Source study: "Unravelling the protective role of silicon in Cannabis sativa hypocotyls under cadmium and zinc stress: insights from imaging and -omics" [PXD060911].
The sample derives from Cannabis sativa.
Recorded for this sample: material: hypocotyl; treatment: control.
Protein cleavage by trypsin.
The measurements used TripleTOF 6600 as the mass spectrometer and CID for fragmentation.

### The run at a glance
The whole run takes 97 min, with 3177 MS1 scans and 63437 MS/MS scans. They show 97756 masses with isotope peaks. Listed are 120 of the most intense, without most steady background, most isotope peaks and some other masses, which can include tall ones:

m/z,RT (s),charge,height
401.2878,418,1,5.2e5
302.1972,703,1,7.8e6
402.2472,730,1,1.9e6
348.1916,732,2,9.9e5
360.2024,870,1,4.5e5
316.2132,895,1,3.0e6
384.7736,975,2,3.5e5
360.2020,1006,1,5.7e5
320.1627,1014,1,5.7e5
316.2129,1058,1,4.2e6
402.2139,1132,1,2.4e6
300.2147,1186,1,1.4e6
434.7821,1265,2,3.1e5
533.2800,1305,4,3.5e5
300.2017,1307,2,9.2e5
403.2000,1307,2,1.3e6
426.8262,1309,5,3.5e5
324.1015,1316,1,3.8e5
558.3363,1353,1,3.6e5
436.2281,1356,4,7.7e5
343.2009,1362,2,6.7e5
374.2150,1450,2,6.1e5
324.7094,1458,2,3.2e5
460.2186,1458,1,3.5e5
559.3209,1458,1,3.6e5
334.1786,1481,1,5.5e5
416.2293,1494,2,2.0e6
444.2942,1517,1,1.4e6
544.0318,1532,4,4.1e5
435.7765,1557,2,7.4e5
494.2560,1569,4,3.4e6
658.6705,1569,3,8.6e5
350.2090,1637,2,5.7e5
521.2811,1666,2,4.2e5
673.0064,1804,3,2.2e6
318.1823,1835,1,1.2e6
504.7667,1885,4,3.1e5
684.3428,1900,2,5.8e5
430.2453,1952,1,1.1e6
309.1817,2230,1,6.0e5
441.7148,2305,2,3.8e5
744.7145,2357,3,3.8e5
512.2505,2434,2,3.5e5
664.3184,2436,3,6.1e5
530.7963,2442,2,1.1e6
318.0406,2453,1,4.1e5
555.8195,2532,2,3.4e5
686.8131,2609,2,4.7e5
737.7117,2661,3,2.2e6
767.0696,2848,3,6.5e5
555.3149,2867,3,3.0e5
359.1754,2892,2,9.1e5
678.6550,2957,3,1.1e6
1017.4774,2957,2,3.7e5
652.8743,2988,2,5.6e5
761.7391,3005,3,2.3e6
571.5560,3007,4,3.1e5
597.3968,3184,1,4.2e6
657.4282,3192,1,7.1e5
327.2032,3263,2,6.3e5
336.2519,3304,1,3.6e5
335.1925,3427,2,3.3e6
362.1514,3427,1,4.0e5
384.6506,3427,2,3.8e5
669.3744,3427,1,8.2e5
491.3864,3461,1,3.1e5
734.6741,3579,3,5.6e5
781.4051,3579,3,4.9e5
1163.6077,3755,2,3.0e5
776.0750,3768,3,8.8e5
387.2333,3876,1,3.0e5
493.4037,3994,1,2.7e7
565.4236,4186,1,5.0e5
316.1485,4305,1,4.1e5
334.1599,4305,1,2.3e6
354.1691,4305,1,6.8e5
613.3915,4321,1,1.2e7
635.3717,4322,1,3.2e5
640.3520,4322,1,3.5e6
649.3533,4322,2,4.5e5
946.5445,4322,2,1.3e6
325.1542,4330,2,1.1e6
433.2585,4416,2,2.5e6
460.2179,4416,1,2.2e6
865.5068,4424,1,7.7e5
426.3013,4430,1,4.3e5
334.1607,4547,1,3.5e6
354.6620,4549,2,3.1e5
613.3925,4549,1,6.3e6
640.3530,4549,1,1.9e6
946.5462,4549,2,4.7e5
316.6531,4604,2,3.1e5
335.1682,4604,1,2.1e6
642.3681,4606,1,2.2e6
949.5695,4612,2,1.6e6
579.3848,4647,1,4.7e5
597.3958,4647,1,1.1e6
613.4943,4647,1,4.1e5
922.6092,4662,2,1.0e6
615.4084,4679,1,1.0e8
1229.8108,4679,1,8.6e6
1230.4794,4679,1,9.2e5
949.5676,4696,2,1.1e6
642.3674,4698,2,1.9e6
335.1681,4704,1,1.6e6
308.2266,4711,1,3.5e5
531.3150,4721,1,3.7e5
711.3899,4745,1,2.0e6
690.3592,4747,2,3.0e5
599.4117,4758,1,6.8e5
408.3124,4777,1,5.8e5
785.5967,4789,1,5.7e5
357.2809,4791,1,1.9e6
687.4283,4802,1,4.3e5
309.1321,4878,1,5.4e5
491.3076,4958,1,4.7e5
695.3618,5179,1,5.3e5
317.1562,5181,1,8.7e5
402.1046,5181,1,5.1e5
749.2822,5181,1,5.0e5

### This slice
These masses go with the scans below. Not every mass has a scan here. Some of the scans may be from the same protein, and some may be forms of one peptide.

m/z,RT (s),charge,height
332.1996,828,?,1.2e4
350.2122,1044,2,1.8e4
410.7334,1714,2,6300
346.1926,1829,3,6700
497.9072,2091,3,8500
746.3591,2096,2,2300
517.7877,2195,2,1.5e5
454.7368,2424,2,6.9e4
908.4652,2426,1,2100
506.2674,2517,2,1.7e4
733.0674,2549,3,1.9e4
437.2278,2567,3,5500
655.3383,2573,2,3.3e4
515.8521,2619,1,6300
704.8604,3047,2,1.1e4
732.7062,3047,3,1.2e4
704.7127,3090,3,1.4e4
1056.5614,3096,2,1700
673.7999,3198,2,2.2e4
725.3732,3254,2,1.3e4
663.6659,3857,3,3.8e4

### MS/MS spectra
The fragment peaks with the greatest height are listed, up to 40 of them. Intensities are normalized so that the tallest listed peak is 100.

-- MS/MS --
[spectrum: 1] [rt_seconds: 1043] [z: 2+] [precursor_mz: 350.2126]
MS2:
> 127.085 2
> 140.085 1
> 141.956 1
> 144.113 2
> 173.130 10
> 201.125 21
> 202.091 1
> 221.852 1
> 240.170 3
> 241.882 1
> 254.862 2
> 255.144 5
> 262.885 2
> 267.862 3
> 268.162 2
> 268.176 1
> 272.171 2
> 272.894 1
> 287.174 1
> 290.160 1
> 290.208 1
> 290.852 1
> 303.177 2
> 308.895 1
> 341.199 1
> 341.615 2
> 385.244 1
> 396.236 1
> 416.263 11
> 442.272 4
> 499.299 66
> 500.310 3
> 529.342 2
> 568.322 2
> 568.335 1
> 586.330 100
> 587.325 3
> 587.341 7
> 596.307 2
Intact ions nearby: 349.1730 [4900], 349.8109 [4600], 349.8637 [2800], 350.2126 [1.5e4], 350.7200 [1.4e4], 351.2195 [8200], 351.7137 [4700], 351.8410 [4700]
Match: ISGGLPR [90%]
Fragment matches: y6 = 586.330; y5 = 499.299; b2 = 201.125; a2 = 173.130; y6 13C = 587.341; y2-NH3 = 255.144; y4 = 442.272; y5 13C = 500.310; y6 13C = 587.325; y2 = 272.171; int. GLP = 268.162; y6-H2O = 568.322; parent-H2O^2 = 341.199; y3 = 385.244

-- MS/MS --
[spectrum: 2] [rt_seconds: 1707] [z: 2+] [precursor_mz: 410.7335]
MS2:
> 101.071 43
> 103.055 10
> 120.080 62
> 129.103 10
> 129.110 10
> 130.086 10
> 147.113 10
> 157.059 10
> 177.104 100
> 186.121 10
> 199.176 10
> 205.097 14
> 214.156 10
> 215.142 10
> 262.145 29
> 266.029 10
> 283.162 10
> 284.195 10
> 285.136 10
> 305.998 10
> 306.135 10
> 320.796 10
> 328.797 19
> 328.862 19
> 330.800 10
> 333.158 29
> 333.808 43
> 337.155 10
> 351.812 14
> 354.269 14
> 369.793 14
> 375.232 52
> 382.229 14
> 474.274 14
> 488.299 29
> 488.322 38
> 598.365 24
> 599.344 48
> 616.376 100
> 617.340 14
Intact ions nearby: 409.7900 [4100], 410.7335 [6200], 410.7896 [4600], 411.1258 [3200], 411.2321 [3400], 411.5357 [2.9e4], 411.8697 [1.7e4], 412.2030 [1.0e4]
Match: GFQIIDK [95%]
Fragment matches: a2 = 177.104; y5 = 616.376; imm. F = 120.080; y3 = 375.232; y5-NH3 = 599.344; imm. Q = 101.071; y2 = 262.145; b3 = 333.158; y4 = 488.299; y5-H2O = 598.365; b2 = 205.097; y6^2 = 382.229; y1-H2O = 129.103; y1-NH3 = 130.086; y1 = 147.113

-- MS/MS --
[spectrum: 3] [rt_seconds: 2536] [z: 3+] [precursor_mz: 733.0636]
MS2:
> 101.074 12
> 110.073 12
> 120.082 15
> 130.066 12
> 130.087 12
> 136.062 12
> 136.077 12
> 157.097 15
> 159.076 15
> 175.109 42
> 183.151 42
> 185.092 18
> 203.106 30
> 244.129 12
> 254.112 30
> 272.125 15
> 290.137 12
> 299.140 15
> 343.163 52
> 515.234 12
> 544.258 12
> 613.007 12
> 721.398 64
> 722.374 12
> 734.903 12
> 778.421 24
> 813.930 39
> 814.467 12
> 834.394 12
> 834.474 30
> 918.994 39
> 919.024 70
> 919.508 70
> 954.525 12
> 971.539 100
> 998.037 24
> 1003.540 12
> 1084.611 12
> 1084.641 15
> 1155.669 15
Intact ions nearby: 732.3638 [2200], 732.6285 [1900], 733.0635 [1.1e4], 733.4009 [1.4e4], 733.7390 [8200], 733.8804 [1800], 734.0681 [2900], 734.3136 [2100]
Match: TTSAPIASGQQALHIGNYIVR [99%]
Fragment matches: y8 = 971.539; y17^2 13C = 919.508; y6 = 721.398; b4-H2O = 343.163; a2 = 175.109; y15^2 = 813.930; y17^2 = 918.994; b2 = 203.106; y7 = 834.474; y14^2 = 778.421; y19^2 = 998.037; b2-H2O = 185.092; int. SA = 159.076; b3-H2O = 272.125; y9 = 1084.641; y10 = 1155.669; imm. Q = 101.074; imm. H = 110.073; imm. Y = 136.077; b3 = 290.137; y13^2 = 734.903; y18^2 = 954.525; b20-NH3^2 = 1003.540

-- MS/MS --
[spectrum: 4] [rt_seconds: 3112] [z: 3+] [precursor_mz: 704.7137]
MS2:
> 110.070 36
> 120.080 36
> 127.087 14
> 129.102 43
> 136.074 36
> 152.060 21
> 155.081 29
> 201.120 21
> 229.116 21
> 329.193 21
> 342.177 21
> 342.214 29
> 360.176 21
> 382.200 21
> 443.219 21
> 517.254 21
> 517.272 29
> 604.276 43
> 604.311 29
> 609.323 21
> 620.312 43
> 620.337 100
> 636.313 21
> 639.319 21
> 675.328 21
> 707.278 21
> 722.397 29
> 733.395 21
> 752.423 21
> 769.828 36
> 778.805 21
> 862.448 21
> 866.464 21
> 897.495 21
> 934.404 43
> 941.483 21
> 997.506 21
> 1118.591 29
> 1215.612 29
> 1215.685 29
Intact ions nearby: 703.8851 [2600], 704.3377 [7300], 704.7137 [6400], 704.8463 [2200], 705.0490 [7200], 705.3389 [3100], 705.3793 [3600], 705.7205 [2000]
Match: VTGANVQNIPGLNTLGVSMAR [90%]
Fragment matches: y6 = 620.312; y11 = 1118.591; y12 = 1215.685; b2 = 201.120; b4 = 329.193; int. NVQ = 342.177; y3-NH3 = 360.176; int. NIPG = 382.200; b5 = 443.219; y7 = 733.395; b9 = 897.495

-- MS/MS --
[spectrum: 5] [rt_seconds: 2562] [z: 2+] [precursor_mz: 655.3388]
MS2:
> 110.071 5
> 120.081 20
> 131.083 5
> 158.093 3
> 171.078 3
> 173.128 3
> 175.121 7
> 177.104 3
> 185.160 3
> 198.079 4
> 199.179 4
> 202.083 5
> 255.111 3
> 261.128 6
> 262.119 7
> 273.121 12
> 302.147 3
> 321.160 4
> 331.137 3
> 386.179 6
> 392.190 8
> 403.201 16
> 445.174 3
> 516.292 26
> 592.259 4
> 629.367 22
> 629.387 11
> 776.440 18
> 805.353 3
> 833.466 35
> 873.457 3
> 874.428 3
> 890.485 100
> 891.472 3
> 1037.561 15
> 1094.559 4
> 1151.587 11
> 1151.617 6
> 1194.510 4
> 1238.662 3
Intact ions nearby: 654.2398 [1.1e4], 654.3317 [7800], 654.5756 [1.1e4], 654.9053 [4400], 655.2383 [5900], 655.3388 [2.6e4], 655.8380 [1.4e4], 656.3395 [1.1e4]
Match: ASGGFGGFIINNR [99%]
Fragment matches: y8 = 890.485; y7 = 833.466; y4 = 516.292; y5 = 629.367; imm. F = 120.081; y6 = 776.440; y3 = 403.201; y9 = 1037.561; b4 = 273.121; y11 = 1151.587; y1 = 175.121; int. GGF = 262.119; y3-NH3 = 386.179; a2 = 131.083; int. SGG = 202.083; y10 = 1094.559; y1-NH3 = 158.093; b4-H2O = 255.111; y8-NH3 = 873.457; y12 = 1238.662

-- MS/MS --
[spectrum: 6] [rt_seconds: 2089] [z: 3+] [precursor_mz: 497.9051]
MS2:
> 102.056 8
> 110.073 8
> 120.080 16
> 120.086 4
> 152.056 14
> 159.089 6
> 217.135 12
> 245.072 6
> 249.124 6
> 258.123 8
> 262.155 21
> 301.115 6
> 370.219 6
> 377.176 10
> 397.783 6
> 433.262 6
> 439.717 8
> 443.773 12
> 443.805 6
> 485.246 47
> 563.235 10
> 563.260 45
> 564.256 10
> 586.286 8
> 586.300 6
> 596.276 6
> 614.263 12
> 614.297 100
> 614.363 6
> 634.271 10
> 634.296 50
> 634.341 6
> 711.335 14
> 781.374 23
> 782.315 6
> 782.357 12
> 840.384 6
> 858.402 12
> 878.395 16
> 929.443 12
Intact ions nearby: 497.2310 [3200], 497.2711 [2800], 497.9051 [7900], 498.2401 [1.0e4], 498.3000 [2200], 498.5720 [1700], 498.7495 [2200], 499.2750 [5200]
Match: RGGVDEPFAWDSR [99%]
Fragment matches: b6 = 614.297; y5 = 634.296; b5 = 485.246; y4 = 563.260; y6 = 781.374; y2 = 262.155; imm. F = 120.080; y7 = 878.395; b7 = 711.335; b8 = 858.402; b9 = 929.443; y3 = 377.176; y4 13C = 564.256; imm. E = 102.056; int. AW = 258.123; y7^2 = 439.717; imm. W = 159.089; int. DE = 245.072; b4 = 370.219; a6 = 586.300; b6-H2O = 596.276; b8-H2O = 840.384

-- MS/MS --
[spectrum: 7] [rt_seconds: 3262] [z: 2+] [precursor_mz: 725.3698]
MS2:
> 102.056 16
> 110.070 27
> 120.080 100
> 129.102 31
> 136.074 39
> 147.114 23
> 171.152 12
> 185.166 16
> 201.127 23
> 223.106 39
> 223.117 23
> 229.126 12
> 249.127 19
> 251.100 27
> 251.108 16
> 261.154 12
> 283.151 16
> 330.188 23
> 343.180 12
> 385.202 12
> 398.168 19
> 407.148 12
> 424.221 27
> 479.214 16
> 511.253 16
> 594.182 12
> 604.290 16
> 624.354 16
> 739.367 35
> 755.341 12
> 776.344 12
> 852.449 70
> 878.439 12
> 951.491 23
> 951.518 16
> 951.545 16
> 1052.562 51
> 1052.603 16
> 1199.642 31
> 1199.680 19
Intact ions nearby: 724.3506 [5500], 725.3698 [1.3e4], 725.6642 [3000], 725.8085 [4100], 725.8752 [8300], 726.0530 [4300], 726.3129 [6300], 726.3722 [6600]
Match: SYFTVLDLSYNK [99%]
Fragment matches: imm. F = 120.080; y7 = 852.449; y9 = 1052.562; imm. Y = 136.074; a2 = 223.106; y6 = 739.367; y1-H2O = 129.102; y10 = 1199.642; b2 = 251.100; y3 = 424.221; y1 = 147.114; int. TV = 201.127; int. FT = 249.127; b3 = 398.168; int. DLSY = 479.214; y4 = 511.253; y8 = 951.518; y2 = 261.154

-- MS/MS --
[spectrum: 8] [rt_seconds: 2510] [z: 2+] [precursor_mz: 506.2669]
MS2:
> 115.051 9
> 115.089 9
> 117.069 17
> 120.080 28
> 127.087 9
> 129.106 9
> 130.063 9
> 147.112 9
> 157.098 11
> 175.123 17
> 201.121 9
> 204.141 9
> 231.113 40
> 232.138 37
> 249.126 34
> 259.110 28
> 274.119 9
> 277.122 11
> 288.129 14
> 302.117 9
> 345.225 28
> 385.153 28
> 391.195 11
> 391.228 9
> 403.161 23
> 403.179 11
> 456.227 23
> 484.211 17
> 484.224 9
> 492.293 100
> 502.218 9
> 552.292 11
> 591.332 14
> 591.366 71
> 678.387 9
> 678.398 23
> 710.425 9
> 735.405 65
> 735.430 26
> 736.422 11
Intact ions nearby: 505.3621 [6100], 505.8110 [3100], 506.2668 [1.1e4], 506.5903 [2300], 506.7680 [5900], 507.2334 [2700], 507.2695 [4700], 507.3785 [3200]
Match: EFGSVFIGR [99%]
Fragment matches: y4 = 492.293; y5 = 591.366; y7 = 735.405; y2 = 232.138; a2 = 249.126; imm. F = 120.080; b2-H2O = 259.110; y3 = 345.225; b4-H2O = 403.161; y6 = 678.398; y1 = 175.123; b2 = 277.122; int. FGSV = 391.195; b5-H2O = 502.218

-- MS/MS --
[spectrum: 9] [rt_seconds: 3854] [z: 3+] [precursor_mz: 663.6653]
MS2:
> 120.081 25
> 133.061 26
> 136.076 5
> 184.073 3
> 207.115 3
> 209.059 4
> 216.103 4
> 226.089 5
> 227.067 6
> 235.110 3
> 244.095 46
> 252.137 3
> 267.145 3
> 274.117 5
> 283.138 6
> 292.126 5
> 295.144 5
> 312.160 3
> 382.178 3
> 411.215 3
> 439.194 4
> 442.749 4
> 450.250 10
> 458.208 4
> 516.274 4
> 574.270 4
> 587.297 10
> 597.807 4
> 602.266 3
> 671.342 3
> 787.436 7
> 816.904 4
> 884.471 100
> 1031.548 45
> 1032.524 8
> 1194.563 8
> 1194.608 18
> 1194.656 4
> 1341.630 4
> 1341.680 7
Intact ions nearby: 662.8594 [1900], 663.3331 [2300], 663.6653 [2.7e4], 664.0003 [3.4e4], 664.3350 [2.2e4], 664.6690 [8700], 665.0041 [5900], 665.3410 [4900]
Match: DQIGSFFYFPSLHFQR [99%]
Fragment matches: y7 = 884.471; b2 = 244.095; y8 = 1031.548; imm. F = 120.081; y9 = 1194.608; y4 = 587.297; y3 = 450.250; y10 = 1341.680; y6 = 787.436; b2-NH3 = 227.067; imm. Y = 136.076; b2-H2O = 226.089; int. GSF-H2O = 274.117; int. GSF = 292.126; int. FF = 295.144; a2 = 216.103; y7^2 = 442.749; int. FFY = 458.208; y9^2 = 597.807; int. GSFF = 439.194; y8^2 = 516.274; y13^2 = 816.904; int. SF = 235.110; int. SFF = 382.178; y10^2 = 671.342; int. SF-CO = 207.115

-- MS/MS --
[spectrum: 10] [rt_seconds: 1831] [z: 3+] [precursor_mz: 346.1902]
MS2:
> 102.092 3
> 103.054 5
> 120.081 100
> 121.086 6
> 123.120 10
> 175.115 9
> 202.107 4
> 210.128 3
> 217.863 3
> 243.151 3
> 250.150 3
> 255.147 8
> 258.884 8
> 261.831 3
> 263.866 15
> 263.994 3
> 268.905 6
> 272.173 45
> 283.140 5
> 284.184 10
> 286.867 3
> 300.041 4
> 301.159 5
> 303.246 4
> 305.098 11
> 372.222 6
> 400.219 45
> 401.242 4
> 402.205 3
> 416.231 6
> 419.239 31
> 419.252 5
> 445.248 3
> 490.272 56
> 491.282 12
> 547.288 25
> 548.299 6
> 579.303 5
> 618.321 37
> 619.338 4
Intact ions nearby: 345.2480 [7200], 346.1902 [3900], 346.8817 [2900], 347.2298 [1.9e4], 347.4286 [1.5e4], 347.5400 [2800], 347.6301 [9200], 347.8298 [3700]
Match: KGDVFAFPR [98%]
Fragment matches: imm. F = 120.081; y4 = 490.272; y2 = 272.173; b4 = 400.219; b6 = 618.321; y3 = 419.239; b5 = 547.288; y4 13C = 491.282; y1 = 175.115; y2-NH3 = 255.147; imm. F 13C = 121.086; a4 = 372.222; b5 13C = 548.299; b3-H2O = 283.140; b3 = 301.159; y3^2 = 210.128; y3-NH3 = 402.205

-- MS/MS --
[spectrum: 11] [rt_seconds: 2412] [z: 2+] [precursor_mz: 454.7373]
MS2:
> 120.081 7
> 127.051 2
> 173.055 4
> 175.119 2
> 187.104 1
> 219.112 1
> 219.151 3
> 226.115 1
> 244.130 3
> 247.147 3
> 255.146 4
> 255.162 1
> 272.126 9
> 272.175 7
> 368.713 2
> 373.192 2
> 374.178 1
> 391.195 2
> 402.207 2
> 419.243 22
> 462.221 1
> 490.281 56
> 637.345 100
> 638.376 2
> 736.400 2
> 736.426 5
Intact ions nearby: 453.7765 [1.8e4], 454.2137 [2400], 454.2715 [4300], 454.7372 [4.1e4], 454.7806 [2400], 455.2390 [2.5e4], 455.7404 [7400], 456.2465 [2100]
Relative to scan 10, the neutral mass is about 128.09 Da lighter. Recurring here: scan 10's y1, y2, y3 and y4. Moved by the same mass: that scan's b4 to 272.126 (b3 here).
Match: GDVFAFPR [99%]
Fragment matches: y5 = 637.345; y4 = 490.281; y3 = 419.243; b3 = 272.126; y2 = 272.175; imm. F = 120.081; y6 = 736.426; y2-NH3 = 255.146; b2 = 173.055; int. VF-CO = 219.151; int. VF = 247.147; a3 = 244.130; y1 = 175.119; y6^2 = 368.713; y3-NH3 = 402.207; int. FA = 219.112

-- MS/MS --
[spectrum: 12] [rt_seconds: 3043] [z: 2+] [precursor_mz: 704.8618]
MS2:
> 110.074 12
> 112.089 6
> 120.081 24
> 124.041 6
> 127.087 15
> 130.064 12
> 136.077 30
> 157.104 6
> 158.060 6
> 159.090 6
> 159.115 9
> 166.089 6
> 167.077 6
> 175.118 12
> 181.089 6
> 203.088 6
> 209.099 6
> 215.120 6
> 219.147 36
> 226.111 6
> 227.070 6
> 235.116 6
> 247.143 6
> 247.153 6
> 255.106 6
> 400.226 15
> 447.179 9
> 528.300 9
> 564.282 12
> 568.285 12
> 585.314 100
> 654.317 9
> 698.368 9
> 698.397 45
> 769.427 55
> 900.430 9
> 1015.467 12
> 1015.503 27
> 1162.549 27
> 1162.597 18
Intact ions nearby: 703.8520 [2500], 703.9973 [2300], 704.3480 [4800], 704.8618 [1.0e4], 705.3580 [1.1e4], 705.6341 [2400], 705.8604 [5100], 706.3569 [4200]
Match: VFFDMAIGGAPAGR [99%]
Fragment matches: y7 = 585.314; y9 = 769.427; y8 = 698.397; a2 = 219.147; y11 = 1015.503; y12 = 1162.549; imm. F = 120.081; y4 = 400.226; y1 = 175.118; y7-NH3 = 568.285; y6 = 528.300; imm. R-NH3 = 112.089; y1-H2O = 157.104; int. MA = 203.088; y2-NH3 = 215.120; b2 = 247.143

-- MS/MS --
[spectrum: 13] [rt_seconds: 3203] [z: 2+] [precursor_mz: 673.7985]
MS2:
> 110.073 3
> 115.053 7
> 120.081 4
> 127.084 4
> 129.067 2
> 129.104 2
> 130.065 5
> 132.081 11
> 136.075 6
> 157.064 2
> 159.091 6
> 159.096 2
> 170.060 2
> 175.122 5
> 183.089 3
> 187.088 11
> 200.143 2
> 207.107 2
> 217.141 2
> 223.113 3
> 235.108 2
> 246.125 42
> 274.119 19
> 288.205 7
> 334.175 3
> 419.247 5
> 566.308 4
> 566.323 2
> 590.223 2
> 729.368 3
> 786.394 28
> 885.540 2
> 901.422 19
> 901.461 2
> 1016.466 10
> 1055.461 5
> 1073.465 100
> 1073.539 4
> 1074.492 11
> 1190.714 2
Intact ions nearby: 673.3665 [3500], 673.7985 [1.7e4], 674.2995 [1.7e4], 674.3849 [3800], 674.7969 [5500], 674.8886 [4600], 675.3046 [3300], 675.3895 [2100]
Match: SWGDDGYFMIR [99%]
Fragment matches: y9 = 1073.465; a2 = 246.125; y6 = 786.394; y7 = 901.422; b2 = 274.119; y8 = 1016.466; y2 = 288.205; imm. W = 159.091; imm. Y = 136.075; y3 = 419.247; y1 = 175.122; y9-H2O = 1055.461; imm. F = 120.081; y4 = 566.308; y5 = 729.368

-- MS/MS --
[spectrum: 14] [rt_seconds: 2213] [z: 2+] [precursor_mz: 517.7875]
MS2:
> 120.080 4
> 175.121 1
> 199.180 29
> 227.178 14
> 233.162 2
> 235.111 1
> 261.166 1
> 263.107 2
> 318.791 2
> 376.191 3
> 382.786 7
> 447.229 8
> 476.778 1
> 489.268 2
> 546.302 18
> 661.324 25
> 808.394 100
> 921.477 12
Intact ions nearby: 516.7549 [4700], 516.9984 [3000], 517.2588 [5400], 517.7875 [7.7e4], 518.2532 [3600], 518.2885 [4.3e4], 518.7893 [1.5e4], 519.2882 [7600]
Match: ILFDVANSR [99%]
Fragment matches: y7 = 808.394; a2 = 199.180; y6 = 661.324; y5 = 546.302; b2 = 227.178; y8 = 921.477; y4 = 447.229; imm. F = 120.080; y3 = 376.191; int. FD = 263.107; b4 = 489.268; y1 = 175.121; int. FD-CO = 235.111

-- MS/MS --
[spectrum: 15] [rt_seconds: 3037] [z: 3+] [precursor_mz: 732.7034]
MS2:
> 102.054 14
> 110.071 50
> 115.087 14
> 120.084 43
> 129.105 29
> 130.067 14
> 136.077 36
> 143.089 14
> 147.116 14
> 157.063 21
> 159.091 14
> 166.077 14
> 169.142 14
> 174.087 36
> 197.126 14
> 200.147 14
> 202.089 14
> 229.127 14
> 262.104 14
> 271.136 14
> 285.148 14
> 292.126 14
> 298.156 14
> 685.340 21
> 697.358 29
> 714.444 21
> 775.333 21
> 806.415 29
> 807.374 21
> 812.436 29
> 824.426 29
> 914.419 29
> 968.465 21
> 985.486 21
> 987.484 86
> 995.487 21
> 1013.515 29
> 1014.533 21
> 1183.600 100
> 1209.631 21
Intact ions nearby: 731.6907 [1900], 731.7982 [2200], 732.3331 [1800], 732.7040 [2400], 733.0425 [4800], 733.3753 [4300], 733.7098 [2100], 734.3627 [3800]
Match: NSLLEYHGVPVYQSMSMLK [90%]
Fragment matches: y10 = 1183.600; y8 = 987.484; imm. H = 110.071; imm. Y = 136.077; a2 = 174.087; y1-H2O = 129.105; y7-H2O = 806.415; y7 = 824.426; b8 = 914.419; b9 = 1013.515; y7-NH3 = 807.374; b9-H2O = 995.487; b9 13C = 1014.533; b11 = 1209.631; imm. E = 102.054; y1 = 147.116; b2 = 202.089; b3-NH3 = 298.156

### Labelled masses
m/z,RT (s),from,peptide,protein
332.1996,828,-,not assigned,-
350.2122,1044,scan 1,ISGGLPR,Leucine-rich repeat-containing N-terminal plant-type domain-containing protein (A0A7J6DWM2)
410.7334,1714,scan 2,GFQIIDK,peroxidase (A0A7J6HUI7)
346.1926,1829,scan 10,KGDVFAFPR,Germin-like protein (A0A7J6EXR1)
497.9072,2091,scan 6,RGGVDEPFAWDSR,Ribonuclease (A0A7J6GP72)
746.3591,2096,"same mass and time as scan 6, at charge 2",RGGVDEPFAWDSR,Ribonuclease (A0A7J6GP72)
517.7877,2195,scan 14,ILFDVANSR,Peptidase A1 domain-containing protein (A0A7J6FVU1)
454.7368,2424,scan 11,GDVFAFPR,Germin-like protein (A0A7J6EXR1)
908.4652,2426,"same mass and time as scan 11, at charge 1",GDVFAFPR,Germin-like protein (A0A7J6EXR1)
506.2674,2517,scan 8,EFGSVFIGR,Ribonuclease (A0A7J6GP72)
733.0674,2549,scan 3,TTSAPIASGQQALHIGNYIVR,Peptidase A1 domain-containing protein (A0A7J6FVU1)
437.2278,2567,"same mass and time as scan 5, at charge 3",ASGGFGGFIINNR,Monocopper oxidase-like protein SKU5 (A0A803PM57)
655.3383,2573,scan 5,ASGGFGGFIINNR,Monocopper oxidase-like protein SKU5 (A0A803PM57)
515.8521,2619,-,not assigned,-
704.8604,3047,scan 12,VFFDMAIGGAPAGR,Peptidyl-prolyl cis-trans isomerase (A0A7J6EG53)
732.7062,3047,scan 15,NSLLEYHGVPVYQSMSMLK,FAS1 domain-containing protein (A0A7J6H7L0)
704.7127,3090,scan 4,VTGANVQNIPGLNTLGVSMAR,Germin-like protein (A0A7J6EXR1)
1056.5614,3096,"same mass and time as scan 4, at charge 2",VTGANVQNIPGLNTLGVSMAR,Germin-like protein (A0A7J6EXR1)
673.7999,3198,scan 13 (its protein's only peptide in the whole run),SWGDDGYFMIR,Peptidase C1A papain C-terminal domain-containing protein (A0A7J6H6H6) (rests on one peptide)
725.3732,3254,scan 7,SYFTVLDLSYNK,Leucine-rich repeat-containing N-terminal plant-type domain-containing protein (A0A7J6DWM2)
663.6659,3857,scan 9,DQIGSFFYFPSLHFQR,Monocopper oxidase-like protein SKU5 (A0A803PM57)

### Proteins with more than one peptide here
- Scans 1 and 7: 2 peptides of Leucine-rich repeat-containing N-terminal plant-type domain-containing protein (G4B88_027811, A0A7J6DWM2). These scans cover residues 188-194 and 295-306 of its 370 residues.
- Scans 3 and 14: 2 peptides of Peptidase A1 domain-containing protein (F8388_015860, A0A7J6FVU1). These scans cover residues 86-106 and 428-436 of its 445 residues.
- Scans 4, 10 and 11: 3 peptides of Germin-like protein (G4B88_029634, A0A7J6EXR1). These scans cover residues 73-93 and 139-147 of its 215 residues.
- Scans 5 and 9: 2 peptides of Monocopper oxidase-like protein SKU5 (LOC115716038, A0A803PM57). These scans cover residues 121-149 of its 594 residues.
- Scans 6 and 8: 2 peptides of Ribonuclease (F8388_003938, A0A7J6GP72). These scans cover residues 70-82 and 108-116 of its 1005 residues.